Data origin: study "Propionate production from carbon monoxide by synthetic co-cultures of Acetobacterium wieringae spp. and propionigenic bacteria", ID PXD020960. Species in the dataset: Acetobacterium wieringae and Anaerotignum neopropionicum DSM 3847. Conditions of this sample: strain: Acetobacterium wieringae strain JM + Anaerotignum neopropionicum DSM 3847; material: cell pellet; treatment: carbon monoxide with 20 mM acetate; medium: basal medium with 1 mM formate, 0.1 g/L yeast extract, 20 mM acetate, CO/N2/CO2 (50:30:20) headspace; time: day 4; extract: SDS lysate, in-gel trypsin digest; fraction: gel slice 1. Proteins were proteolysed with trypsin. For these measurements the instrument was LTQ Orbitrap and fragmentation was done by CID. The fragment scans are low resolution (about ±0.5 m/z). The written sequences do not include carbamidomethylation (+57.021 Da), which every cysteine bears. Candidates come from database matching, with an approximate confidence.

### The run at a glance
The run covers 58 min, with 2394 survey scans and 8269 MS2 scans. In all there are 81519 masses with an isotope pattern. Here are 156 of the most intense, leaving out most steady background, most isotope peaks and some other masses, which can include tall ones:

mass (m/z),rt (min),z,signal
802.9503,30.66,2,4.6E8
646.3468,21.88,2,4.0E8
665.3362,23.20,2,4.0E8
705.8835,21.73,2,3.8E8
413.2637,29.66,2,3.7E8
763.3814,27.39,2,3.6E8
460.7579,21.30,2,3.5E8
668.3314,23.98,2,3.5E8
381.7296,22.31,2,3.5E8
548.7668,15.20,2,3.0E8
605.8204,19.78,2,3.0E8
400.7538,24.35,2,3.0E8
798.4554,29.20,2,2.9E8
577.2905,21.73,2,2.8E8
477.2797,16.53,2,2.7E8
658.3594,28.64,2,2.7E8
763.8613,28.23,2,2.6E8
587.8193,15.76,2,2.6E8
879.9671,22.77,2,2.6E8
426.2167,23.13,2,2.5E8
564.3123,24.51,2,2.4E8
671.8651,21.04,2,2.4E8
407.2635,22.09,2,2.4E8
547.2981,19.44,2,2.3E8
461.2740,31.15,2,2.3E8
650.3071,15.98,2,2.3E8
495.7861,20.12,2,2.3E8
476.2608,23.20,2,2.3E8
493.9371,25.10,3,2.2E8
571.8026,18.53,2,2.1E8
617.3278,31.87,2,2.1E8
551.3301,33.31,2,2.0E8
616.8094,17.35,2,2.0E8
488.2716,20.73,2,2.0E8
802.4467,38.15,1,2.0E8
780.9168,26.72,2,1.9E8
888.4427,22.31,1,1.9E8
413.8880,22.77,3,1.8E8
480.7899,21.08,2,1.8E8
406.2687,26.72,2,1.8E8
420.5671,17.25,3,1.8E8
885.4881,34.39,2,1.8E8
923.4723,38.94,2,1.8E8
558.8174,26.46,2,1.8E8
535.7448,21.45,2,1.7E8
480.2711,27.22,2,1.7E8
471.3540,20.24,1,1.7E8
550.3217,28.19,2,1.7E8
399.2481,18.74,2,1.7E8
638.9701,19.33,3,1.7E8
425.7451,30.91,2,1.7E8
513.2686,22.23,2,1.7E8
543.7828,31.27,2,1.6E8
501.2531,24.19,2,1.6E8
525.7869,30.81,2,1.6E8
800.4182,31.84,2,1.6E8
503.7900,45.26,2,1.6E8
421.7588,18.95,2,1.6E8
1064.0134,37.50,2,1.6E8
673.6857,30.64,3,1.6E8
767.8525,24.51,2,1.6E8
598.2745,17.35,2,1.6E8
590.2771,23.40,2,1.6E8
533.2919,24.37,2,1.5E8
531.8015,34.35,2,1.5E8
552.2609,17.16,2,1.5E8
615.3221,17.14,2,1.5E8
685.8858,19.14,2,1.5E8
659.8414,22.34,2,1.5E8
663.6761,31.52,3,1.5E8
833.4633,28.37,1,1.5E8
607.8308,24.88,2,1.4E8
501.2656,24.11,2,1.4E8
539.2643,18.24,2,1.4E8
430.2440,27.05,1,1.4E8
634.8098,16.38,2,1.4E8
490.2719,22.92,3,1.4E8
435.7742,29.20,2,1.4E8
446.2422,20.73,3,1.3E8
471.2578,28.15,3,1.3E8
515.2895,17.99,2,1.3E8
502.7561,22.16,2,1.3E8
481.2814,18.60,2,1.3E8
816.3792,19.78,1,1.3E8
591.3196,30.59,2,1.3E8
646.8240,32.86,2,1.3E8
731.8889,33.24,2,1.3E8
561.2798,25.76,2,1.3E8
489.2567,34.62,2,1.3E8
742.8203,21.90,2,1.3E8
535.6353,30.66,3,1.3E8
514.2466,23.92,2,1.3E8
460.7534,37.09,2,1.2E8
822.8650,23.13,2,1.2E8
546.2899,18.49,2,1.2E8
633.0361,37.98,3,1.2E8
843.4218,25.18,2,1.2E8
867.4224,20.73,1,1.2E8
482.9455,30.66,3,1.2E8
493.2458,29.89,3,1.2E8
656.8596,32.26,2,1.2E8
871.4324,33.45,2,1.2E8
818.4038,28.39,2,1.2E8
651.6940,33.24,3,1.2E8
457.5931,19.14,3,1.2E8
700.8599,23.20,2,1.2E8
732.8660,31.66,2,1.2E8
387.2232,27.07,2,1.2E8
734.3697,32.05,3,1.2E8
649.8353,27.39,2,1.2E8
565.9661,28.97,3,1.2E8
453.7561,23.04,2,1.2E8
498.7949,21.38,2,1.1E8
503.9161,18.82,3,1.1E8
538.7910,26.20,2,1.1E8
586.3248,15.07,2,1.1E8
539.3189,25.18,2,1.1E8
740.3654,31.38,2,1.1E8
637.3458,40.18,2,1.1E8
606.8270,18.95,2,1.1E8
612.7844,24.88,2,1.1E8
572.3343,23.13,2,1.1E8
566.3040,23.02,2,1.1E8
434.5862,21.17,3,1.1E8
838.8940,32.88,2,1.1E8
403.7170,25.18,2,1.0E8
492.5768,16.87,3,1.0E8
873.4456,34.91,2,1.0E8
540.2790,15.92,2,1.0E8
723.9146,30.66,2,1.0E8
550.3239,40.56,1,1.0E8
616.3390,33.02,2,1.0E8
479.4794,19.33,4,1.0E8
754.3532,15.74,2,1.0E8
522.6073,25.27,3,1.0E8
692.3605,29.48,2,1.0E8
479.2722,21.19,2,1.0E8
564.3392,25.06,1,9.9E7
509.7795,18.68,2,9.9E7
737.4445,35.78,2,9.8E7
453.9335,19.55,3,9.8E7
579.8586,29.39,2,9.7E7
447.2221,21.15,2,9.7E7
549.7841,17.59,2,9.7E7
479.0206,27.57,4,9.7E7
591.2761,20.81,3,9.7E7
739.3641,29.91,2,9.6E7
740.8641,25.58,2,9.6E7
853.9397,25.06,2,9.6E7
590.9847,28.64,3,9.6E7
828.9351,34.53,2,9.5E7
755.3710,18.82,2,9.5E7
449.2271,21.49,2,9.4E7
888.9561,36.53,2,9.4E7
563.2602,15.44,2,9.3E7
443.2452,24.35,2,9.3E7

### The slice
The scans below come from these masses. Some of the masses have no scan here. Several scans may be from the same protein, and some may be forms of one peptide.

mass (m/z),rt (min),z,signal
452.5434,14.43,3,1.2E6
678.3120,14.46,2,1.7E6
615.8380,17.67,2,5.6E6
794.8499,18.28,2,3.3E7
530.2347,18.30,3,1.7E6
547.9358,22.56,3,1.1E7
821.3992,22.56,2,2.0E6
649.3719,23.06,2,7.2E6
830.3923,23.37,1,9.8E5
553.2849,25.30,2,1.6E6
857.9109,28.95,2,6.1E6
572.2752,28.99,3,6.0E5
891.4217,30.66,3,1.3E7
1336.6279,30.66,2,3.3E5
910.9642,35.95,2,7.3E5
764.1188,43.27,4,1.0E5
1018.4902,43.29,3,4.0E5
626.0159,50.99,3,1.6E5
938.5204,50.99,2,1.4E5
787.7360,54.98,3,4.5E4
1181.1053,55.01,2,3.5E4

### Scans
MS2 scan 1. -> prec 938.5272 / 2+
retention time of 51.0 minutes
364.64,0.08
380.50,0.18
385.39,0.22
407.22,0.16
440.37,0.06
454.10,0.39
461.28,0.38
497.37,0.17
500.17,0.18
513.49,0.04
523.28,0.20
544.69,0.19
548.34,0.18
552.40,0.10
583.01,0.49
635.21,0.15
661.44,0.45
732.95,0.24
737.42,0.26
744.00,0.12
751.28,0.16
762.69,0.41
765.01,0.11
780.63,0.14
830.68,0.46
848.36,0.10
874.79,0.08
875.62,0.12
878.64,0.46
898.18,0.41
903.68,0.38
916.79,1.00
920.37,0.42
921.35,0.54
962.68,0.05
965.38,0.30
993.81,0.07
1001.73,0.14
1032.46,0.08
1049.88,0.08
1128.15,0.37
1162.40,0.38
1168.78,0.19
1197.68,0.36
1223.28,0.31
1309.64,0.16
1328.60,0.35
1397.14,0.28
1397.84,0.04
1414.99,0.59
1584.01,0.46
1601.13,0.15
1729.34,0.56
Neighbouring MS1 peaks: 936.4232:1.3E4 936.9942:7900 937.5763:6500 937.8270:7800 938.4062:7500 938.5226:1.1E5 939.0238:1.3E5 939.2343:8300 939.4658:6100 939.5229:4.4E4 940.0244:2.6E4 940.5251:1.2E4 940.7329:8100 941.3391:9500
Suggested sequence: LTAVDTLLSSLTLSDAQK, probability 90%
Peaks accounted for:
- y6, 661.44
- y7, 762.69
- y11, 1162.40
- y4, 461.28
- b12-H2O, 1197.68
- b13, 1328.60
- y14-H2O++, 737.42
- b4, 385.39
- b5, 500.17
- y5, 548.34
- b10, 1001.73
- y8, 875.62
- y10, 1049.88
- y10-NH3, 1032.46
- y9, 962.68
- b14-H2O, 1397.84

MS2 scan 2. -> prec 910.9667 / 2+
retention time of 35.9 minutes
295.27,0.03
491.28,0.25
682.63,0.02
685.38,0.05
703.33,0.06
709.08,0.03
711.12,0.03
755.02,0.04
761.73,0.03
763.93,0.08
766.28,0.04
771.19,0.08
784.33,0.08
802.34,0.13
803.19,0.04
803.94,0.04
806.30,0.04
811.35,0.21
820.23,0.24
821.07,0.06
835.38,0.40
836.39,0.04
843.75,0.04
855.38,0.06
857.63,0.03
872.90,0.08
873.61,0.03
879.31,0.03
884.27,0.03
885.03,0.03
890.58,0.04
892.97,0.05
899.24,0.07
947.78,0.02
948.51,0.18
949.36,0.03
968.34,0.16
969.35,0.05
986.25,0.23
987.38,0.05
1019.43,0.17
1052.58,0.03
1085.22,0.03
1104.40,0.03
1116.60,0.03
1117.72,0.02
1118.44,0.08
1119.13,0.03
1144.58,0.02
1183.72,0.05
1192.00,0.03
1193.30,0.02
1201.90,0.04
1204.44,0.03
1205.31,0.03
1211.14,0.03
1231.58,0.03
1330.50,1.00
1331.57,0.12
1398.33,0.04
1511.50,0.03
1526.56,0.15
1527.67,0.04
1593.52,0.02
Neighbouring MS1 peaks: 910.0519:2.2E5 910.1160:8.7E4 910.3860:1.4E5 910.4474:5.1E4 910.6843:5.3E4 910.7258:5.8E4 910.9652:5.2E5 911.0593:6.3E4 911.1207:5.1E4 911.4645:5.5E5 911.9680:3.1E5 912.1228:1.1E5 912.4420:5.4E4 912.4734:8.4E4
Suggested sequence: GTDAGSDVVAIPDYIVTK, probability 60%
Peaks accounted for:
- y7, 835.38
- b11, 986.25
- y8, 948.51
- y9, 1019.43
- b11-H2O, 968.34
- b9, 802.34
- b9-H2O, 784.33
- y10, 1118.44
- b8, 703.33
- b10-H2O, 855.38
- b11-H2O 13C, 969.35
- b11 13C, 987.38
- y7 13C, 836.39
- b9 13C, 803.19
- y8 13C, 949.36

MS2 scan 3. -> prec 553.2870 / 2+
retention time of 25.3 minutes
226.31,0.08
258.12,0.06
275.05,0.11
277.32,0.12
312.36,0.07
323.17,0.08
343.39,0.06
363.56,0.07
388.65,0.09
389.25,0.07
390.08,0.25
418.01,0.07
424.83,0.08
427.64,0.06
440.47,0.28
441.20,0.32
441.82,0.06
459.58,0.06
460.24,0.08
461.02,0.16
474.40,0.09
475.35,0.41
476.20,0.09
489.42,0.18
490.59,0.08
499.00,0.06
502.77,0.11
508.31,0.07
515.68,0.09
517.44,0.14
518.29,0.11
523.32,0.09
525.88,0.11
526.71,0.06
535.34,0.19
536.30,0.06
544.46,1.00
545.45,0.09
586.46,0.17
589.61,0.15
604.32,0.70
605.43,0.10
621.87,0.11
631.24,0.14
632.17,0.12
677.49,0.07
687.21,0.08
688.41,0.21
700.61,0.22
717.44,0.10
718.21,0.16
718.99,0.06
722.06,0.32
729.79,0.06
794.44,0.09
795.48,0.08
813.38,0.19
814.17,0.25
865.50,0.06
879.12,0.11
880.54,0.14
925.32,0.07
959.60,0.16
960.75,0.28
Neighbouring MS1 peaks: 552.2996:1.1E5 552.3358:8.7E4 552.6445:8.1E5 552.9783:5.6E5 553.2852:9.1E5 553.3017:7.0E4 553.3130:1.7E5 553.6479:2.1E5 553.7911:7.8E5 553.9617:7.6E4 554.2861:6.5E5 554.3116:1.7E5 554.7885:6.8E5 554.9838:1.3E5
Suggested sequence: no confident match

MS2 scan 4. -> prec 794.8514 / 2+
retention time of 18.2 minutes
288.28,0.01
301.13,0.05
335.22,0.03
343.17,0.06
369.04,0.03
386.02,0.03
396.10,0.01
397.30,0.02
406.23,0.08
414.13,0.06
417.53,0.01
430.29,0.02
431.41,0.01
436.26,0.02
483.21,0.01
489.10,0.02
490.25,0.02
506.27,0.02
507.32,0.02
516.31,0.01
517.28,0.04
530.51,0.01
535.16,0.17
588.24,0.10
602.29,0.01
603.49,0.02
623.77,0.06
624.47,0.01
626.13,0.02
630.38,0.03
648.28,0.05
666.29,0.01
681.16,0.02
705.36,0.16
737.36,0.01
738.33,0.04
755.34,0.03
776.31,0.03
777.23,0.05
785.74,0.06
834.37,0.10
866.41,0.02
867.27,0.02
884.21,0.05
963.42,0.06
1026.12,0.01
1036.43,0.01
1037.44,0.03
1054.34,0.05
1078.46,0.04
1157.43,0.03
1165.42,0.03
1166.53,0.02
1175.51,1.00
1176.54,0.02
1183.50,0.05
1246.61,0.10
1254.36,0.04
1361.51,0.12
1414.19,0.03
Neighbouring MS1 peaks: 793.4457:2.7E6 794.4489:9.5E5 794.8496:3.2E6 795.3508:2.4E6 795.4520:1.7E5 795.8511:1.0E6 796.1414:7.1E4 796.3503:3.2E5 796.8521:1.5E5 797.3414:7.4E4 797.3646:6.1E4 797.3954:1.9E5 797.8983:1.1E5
Suggested sequence: INDAPDEEGLEACR, probability 99%
Peaks accounted for:
- y10, 1175.51
- y4, 535.16
- y6, 705.36
- y12, 1361.51
- y11, 1246.61
- y7, 834.37
- y10++, 588.24
- y3, 406.23
- y11++, 623.77
- b4, 414.13
- b3, 343.17
- parent-H2O++, 785.74
- y8, 963.42
- y5, 648.28
- b8, 884.21
- b11, 1183.50
- b10, 1054.34
- y9, 1078.46
- y4-H2O, 517.28
- b10-NH3, 1037.44
- y10-H2O, 1157.43
- y5-H2O, 630.38
- b11-H2O, 1165.42
- y2, 335.22
- b7, 755.34
- y10 13C, 1176.54
- b4-NH3, 397.30
- b10-H2O, 1036.43

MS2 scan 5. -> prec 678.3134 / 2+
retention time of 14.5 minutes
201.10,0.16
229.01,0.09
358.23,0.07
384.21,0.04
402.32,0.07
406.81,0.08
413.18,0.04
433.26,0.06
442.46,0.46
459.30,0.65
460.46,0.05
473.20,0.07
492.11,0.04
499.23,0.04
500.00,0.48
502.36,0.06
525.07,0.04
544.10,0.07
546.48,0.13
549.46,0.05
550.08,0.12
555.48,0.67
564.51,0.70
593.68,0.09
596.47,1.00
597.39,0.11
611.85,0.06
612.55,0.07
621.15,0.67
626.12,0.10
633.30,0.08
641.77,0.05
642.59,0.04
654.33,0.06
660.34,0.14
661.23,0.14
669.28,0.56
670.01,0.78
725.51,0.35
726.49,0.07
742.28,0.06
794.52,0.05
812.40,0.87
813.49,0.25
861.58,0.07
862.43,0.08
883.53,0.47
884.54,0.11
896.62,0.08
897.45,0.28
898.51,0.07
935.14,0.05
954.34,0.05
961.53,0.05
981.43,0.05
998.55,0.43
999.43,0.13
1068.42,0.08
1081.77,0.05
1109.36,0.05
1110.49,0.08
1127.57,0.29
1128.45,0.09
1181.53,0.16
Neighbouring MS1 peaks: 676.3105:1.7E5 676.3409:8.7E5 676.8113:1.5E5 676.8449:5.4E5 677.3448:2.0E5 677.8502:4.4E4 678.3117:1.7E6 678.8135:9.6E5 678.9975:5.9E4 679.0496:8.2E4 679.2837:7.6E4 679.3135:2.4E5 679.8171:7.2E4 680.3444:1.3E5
Suggested sequence: DIEDASEHGNLR, probability 99%
Peaks accounted for:
- y5, 596.47
- y7, 812.40
- y10++, 564.51
- y11++, 621.15
- y10-H2O++, 555.48
- y4, 459.30
- parent-H2O++, 669.28
- y9++, 500.00
- y8, 883.53
- y8++, 442.46
- y9, 998.55
- y6, 725.51
- y10, 1127.57
- b8, 897.45
- y7 13C, 813.49
- a2, 201.10
- b11, 1181.53
- y9 13C, 999.43
- y5 13C, 597.39
- y8 13C, 884.54
- y10 13C, 1128.45
- y10-NH3, 1110.49
- b10, 1068.42
- y7++, 406.81
- b8 13C, 898.51
- b4, 473.20
- b3, 358.23
- y6 13C, 726.49
- y3, 402.32
- b7-H2O, 742.28
- b9, 954.34
- y7-H2O, 794.52
- y4 13C, 460.46
- y9-NH3, 981.43
- y3-H2O, 384.21

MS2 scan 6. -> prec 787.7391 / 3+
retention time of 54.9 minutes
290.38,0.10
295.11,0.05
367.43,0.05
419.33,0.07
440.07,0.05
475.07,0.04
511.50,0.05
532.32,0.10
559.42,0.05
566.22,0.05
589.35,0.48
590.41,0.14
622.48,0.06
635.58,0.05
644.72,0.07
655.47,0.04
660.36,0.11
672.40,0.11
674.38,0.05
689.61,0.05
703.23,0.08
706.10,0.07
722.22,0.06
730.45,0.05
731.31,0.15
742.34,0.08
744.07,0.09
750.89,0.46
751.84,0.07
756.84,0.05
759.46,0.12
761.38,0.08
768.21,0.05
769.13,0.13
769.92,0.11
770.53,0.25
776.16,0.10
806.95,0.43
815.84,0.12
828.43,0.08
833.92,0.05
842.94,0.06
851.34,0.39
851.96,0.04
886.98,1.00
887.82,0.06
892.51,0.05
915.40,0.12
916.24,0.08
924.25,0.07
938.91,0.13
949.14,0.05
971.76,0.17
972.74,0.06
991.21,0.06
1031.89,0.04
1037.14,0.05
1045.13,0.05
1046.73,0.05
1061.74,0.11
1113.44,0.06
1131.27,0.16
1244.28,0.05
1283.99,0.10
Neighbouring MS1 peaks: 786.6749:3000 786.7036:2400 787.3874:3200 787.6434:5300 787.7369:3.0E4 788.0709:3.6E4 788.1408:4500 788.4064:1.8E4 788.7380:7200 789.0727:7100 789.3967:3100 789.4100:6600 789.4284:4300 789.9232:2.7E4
Suggested sequence: QQVYEVLDGVLGDTLAAGLEDR, probability 90%
Peaks accounted for:
- b17++, 886.98
- y5, 589.35
- b15-H2O++, 806.95
- b16++, 851.34
- y7, 731.31
- y5 13C, 590.41
- b15++, 815.84
- b14++, 759.46
- b18++, 915.40
- y6, 660.36
- y4, 532.32
- y2, 290.38
- y15-H2O++, 742.34
- y3, 419.33
- b6-NH3, 730.45
- y11++, 559.42

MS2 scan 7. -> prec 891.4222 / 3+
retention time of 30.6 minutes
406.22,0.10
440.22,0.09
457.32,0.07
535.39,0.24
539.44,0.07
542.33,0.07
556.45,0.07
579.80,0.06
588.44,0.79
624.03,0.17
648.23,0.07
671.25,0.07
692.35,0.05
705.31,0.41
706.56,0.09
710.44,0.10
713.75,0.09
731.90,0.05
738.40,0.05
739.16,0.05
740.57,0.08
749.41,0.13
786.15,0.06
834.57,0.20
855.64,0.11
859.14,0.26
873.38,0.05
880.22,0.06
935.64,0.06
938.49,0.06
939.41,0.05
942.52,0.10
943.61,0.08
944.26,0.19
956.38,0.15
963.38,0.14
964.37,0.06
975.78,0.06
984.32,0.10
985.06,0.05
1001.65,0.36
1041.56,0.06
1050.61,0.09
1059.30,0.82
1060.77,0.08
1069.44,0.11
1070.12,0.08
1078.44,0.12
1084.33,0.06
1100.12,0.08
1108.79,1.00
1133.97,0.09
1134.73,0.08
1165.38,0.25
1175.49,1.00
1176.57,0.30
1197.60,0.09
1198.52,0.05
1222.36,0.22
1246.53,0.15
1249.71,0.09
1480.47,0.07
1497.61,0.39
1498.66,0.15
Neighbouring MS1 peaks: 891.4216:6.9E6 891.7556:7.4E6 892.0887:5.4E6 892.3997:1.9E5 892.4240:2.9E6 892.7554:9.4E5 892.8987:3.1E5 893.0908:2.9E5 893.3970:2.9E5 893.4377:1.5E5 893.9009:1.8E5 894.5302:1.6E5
Compared with scan 4, this peptide measures about 1083.56 Da heavier. Shared peaks include that scan's y5, y6, y7, y8, y9, y10, y10++ and y11. Moved by the same mass, divided by the ion's charge: scan 4's b4 to 1497.61 (b15 here), y11++ to 1165.38 (y21++ here).
Suggested sequence: TGANLVDDGLKINDAPDEEGLEACR, probability 99%
Peaks accounted for:
- y10, 1175.49
- y20++, 1108.79
- y19++, 1059.30
- y10++, 588.44
- y6, 705.31
- b15, 1497.61
- y18++, 1001.65
- y10 13C, 1176.57
- y15++, 859.14
- y21++, 1165.38
- y4, 535.39
- y22++, 1222.36
- y7, 834.57
- y17++, 944.26
- b10, 956.38
- y11, 1246.53
- b15 13C, 1498.66
- y8, 963.38
- b15++, 749.41
- y9, 1078.44
- b17++, 855.64
- b21++, 1069.44
- y3, 406.22
- b19++, 984.32
- y19+++, 706.56
- b14++, 713.75
- b5-NH3, 440.22
- b24++, 1249.71
- b12, 1197.60
- b22++, 1133.97
- y5, 648.23
- b5, 457.32
- b7, 671.25
- b10-H2O, 938.49
- y8 13C, 964.37
- b12 13C, 1198.52
- y13++, 738.40

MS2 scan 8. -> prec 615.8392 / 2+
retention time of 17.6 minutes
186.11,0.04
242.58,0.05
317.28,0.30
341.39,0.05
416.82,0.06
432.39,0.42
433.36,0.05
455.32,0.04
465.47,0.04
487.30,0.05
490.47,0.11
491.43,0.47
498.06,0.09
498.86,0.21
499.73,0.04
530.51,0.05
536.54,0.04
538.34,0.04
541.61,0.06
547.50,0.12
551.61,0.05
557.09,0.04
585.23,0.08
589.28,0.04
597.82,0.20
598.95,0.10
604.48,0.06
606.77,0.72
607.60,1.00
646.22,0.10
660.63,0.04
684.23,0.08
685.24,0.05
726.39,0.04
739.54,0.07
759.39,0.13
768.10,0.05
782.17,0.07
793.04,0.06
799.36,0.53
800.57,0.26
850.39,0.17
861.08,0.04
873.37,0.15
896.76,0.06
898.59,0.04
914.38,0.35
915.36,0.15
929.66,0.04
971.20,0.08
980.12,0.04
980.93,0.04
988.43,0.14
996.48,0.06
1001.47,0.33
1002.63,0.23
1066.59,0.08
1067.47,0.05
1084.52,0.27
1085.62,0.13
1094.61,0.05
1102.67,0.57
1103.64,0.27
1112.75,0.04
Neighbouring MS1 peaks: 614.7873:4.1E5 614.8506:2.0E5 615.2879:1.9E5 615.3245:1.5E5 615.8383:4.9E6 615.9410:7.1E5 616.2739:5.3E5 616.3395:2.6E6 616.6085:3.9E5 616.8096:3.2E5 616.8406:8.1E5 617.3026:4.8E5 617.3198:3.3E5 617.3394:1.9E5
Suggested sequence: KTGANLVDDGLK, probability 99%
Peaks accounted for:
- parent-NH3++, 607.60
- parent-H2O++, 606.77
- y11, 1102.67
- b8, 799.36
- y4, 432.39
- b9, 914.38
- y10, 1001.47
- y3, 317.28
- b11, 1084.52
- y11 13C, 1103.64
- y10 13C, 1002.63
- y8, 873.37
- b9 13C, 915.36
- b11 13C, 1085.62
- y7, 759.39
- y5, 547.50
- y6, 646.22
- b11-H2O, 1066.59
- b6, 585.23
- b7, 684.23
- y4 13C, 433.36
- b5-NH3, 455.32

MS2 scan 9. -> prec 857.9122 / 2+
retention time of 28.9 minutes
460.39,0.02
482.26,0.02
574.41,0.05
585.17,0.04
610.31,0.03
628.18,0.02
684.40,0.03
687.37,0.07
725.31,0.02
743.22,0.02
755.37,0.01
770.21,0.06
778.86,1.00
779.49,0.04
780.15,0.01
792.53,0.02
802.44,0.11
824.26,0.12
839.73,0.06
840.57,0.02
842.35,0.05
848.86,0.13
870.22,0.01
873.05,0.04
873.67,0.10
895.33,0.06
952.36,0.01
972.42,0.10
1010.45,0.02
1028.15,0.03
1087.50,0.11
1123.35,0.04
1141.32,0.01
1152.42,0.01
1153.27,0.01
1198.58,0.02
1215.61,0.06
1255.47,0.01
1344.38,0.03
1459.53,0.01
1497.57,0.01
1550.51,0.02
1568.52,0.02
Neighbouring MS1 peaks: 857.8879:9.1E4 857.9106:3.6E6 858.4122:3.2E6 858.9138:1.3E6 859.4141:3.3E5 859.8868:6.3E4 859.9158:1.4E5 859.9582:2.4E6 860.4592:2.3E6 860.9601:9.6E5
Suggested sequence: GTPDEQDVADLNELAK, probability 99%
Peaks accounted for:
- y14++, 778.86
- parent-H2O++, 848.86
- b8-H2O, 824.26
- y7, 802.44
- y10, 1087.50
- y8, 873.67
- y9, 972.42
- y6, 687.37
- y11, 1215.61
- b9-H2O, 895.33
- b8, 842.35
- y5, 574.41
- b11-H2O, 1123.35
- b6-H2O, 610.31
- b10, 1028.15
- b7-H2O, 725.31
- b5-H2O, 482.26
- b12, 1255.47

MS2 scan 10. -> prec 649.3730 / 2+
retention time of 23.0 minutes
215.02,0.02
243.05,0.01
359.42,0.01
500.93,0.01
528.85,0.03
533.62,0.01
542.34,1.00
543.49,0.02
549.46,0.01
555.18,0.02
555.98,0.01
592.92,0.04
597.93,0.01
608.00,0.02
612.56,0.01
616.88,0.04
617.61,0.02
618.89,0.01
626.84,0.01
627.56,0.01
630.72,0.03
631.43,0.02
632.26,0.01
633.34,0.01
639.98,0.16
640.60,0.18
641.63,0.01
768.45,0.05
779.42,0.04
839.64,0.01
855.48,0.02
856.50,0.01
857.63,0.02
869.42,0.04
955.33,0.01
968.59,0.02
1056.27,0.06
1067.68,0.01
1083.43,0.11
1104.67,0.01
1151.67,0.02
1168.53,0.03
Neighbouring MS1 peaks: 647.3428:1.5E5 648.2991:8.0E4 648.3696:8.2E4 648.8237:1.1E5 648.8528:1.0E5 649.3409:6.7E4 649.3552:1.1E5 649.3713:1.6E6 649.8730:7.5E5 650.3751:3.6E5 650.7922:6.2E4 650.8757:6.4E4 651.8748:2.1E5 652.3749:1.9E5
Suggested sequence: LTPEQQEIVLK, probability 99%
Peaks accounted for:
- y9++, 542.34
- parent-H2O++, 640.60
- y9, 1083.43
- y10++, 592.92
- y7, 857.63
- y8-H2O, 968.59

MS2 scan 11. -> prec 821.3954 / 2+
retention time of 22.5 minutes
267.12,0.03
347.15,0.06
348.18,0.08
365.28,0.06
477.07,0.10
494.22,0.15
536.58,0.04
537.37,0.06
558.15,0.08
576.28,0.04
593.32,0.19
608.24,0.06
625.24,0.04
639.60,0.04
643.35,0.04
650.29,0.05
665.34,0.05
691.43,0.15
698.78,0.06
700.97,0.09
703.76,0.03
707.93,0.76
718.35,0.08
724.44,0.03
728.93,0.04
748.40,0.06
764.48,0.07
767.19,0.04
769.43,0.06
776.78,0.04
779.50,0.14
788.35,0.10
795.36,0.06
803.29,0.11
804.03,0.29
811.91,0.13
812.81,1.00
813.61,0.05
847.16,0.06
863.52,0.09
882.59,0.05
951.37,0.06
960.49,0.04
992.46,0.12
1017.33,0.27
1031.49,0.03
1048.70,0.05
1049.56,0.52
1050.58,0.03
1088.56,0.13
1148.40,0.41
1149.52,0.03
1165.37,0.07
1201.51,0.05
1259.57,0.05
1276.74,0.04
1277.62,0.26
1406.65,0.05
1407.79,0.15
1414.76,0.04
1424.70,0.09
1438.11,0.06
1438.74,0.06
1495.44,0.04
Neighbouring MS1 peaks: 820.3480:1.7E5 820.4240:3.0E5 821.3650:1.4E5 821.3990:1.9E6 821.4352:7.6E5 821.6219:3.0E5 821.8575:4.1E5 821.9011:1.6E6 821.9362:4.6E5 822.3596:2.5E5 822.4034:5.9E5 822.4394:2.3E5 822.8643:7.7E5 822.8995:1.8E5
Suggested sequence: NLHEVGEGDTLCLGK, probability 99%
Peaks accounted for:
- parent-H2O++, 812.81
- y13++, 707.93
- y10, 1049.56
- y11, 1148.40
- y12, 1277.62
- b5, 593.32
- b4, 494.22
- y6, 691.43
- b7, 779.50
- y9, 992.46
- y4 or b4-NH3, 477.07
- y7-H2O, 788.35
- y8, 863.52
- b3-NH3, 348.18
- y14++, 764.48
- b3-H2O, 347.15
- b9, 951.37
- b13, 1438.74
- b3, 365.28
- b6, 650.29
- y12-H2O, 1259.57
- b5-NH3, 576.28
- y13, 1414.76
- y11 13C, 1149.52
- y10 13C, 1050.58
- y10-H2O, 1031.49

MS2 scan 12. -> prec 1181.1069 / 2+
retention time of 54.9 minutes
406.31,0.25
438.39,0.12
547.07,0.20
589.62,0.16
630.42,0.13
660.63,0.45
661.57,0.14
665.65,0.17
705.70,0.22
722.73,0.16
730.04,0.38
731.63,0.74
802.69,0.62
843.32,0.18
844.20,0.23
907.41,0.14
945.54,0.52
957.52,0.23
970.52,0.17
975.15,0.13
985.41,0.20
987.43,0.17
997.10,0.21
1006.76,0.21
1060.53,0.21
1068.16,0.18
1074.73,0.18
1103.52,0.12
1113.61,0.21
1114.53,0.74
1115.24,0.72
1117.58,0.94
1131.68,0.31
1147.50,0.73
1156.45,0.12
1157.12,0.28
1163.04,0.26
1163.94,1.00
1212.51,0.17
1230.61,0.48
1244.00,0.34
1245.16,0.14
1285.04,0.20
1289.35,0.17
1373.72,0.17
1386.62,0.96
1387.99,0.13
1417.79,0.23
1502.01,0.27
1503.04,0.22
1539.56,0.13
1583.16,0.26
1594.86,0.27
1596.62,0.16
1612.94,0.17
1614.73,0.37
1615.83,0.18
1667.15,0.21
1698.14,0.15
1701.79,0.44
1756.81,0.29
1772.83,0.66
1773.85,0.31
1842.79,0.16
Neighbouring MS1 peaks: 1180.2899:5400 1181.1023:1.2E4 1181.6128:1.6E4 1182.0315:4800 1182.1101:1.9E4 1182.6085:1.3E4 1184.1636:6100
Suggested sequence: QQVYEVLDGVLGDTLAAGLEDR, probability 99%
Peaks accounted for:
- y14, 1386.62
- y11, 1117.58
- y7, 731.63
- b10-NH3, 1114.53
- b17, 1772.83
- y9, 945.54
- y12, 1230.61
- y6, 660.63
- b16, 1701.79
- y16, 1614.73
- b17 13C, 1773.85
- b10, 1131.68
- y15, 1502.01
- b8-H2O, 957.52
- y15 13C, 1503.04
- b10-H2O, 1113.61
- y10, 1060.53
- y16 13C, 1615.83
- b7-NH3, 843.32
- y13++, 665.65
- b15-H2O, 1612.94
- y18, 1842.79
- y6 13C, 661.57
- b5-H2O, 630.42
- a10, 1103.52

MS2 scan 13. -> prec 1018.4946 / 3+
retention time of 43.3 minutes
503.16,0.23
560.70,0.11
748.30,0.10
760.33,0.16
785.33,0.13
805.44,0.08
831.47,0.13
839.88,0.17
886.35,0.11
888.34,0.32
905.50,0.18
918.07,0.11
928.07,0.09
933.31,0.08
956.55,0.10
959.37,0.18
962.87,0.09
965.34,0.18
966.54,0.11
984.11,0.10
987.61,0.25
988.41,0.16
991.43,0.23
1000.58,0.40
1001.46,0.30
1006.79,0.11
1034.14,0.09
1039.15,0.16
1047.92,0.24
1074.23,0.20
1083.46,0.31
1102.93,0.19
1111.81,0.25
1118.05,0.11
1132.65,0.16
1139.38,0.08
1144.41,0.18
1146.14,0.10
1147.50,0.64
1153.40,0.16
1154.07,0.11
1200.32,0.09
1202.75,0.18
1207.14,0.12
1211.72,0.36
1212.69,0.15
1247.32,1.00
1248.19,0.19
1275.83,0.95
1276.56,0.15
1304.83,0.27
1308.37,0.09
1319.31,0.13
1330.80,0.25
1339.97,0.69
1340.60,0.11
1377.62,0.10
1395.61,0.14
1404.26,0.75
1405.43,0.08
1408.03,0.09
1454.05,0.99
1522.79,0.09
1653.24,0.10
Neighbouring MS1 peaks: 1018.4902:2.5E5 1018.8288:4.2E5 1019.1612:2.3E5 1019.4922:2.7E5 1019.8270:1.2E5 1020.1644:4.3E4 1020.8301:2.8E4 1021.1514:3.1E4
Suggested sequence: VSIVYWSGTGNTQEMAEAVAAGAEAGGAEVK, probability 90%
Peaks accounted for:
- b30++, 1454.05
- b26++, 1275.83
- b28++, 1339.97
- b23++, 1147.50
- b24++, 1211.72
- y10, 888.34
- b21++, 1083.46
- b27++, 1304.83
- b20++, 1047.92
- y5, 503.16
- y11, 959.37
- b20-H2O++, 1039.15
- y25++, 1153.40
- y8, 760.33
- b29-H2O++, 1395.61
- y9, 831.47
- y28++, 1377.62
- b6, 748.30
- b18++, 962.87
- b14, 1522.79

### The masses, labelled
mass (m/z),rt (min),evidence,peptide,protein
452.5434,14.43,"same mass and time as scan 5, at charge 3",DIEDASEHGNLR,ackA
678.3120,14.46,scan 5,DIEDASEHGNLR,ackA
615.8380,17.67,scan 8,KTGANLVDDGLK,Flavodoxin (A0A5D0WIV0)
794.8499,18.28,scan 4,INDAPDEEGLEACR,Flavodoxin (A0A5D0WIV0)
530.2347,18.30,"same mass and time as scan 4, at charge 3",INDAPDEEGLEACR,Flavodoxin (A0A5D0WIV0)
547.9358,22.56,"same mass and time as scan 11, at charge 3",NLHEVGEGDTLCLGK,fprA
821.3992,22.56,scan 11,NLHEVGEGDTLCLGK,fprA
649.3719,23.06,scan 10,LTPEQQEIVLK,"2,3-diketo-L-gulonate-binding periplasmic protein YiaO (A0A136WHI4)"
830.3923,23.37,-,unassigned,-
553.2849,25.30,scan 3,unassigned,-
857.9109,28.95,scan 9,GTPDEQDVADLNELAK,fprA
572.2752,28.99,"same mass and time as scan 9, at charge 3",GTPDEQDVADLNELAK,fprA
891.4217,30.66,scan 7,TGANLVDDGLKINDAPDEEGLEACR,Flavodoxin (A0A5D0WIV0)
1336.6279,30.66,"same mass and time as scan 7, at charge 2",TGANLVDDGLKINDAPDEEGLEACR,Flavodoxin (A0A5D0WIV0)
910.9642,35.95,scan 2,GTDAGSDVVAIPDYIVTK (uncertain),"DUF4430 domain-containing protein (A0A5D0WJI3), if the peptide is right"
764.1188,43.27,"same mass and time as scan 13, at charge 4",VSIVYWSGTGNTQEMAEAVAAGAEAGGAEVK,Flavodoxin (A0A5D0WIV0)
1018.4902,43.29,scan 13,VSIVYWSGTGNTQEMAEAVAAGAEAGGAEVK,Flavodoxin (A0A5D0WIV0)
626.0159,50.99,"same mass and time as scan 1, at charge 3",LTAVDTLLSSLTLSDAQK,DUF4430 domain-containing protein (A0A5D0WJI3)
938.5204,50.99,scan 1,LTAVDTLLSSLTLSDAQK,DUF4430 domain-containing protein (A0A5D0WJI3)
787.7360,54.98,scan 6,QQVYEVLDGVLGDTLAAGLEDR,"2,3-diketo-L-gulonate-binding periplasmic protein YiaO (A0A136WHI4)"
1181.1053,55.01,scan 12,QQVYEVLDGVLGDTLAAGLEDR,"2,3-diketo-L-gulonate-binding periplasmic protein YiaO (A0A136WHI4)"

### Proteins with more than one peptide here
- Scans 4, 7, 8 and 13: 4 peptides of Flavodoxin (FXB42_15420, A0A5D0WIV0). These scans cover residues 4-34 and 109-134 of its 145 residues.
- Scans 6, 10 and 12: 2 peptides of 2,3-diketo-L-gulonate-binding periplasmic protein YiaO (yiaO_1, A0A136WHI4, Anaerotignum neopropionicum). These scans cover residues 149-170 and 283-293 of its 378 residues.
- Scans 9 and 11: 2 peptides of FprA family A-type flavoprotein (fprA, A0A1F2PGH9). These scans cover residues 120-134 and 373-388 of its 396 residues.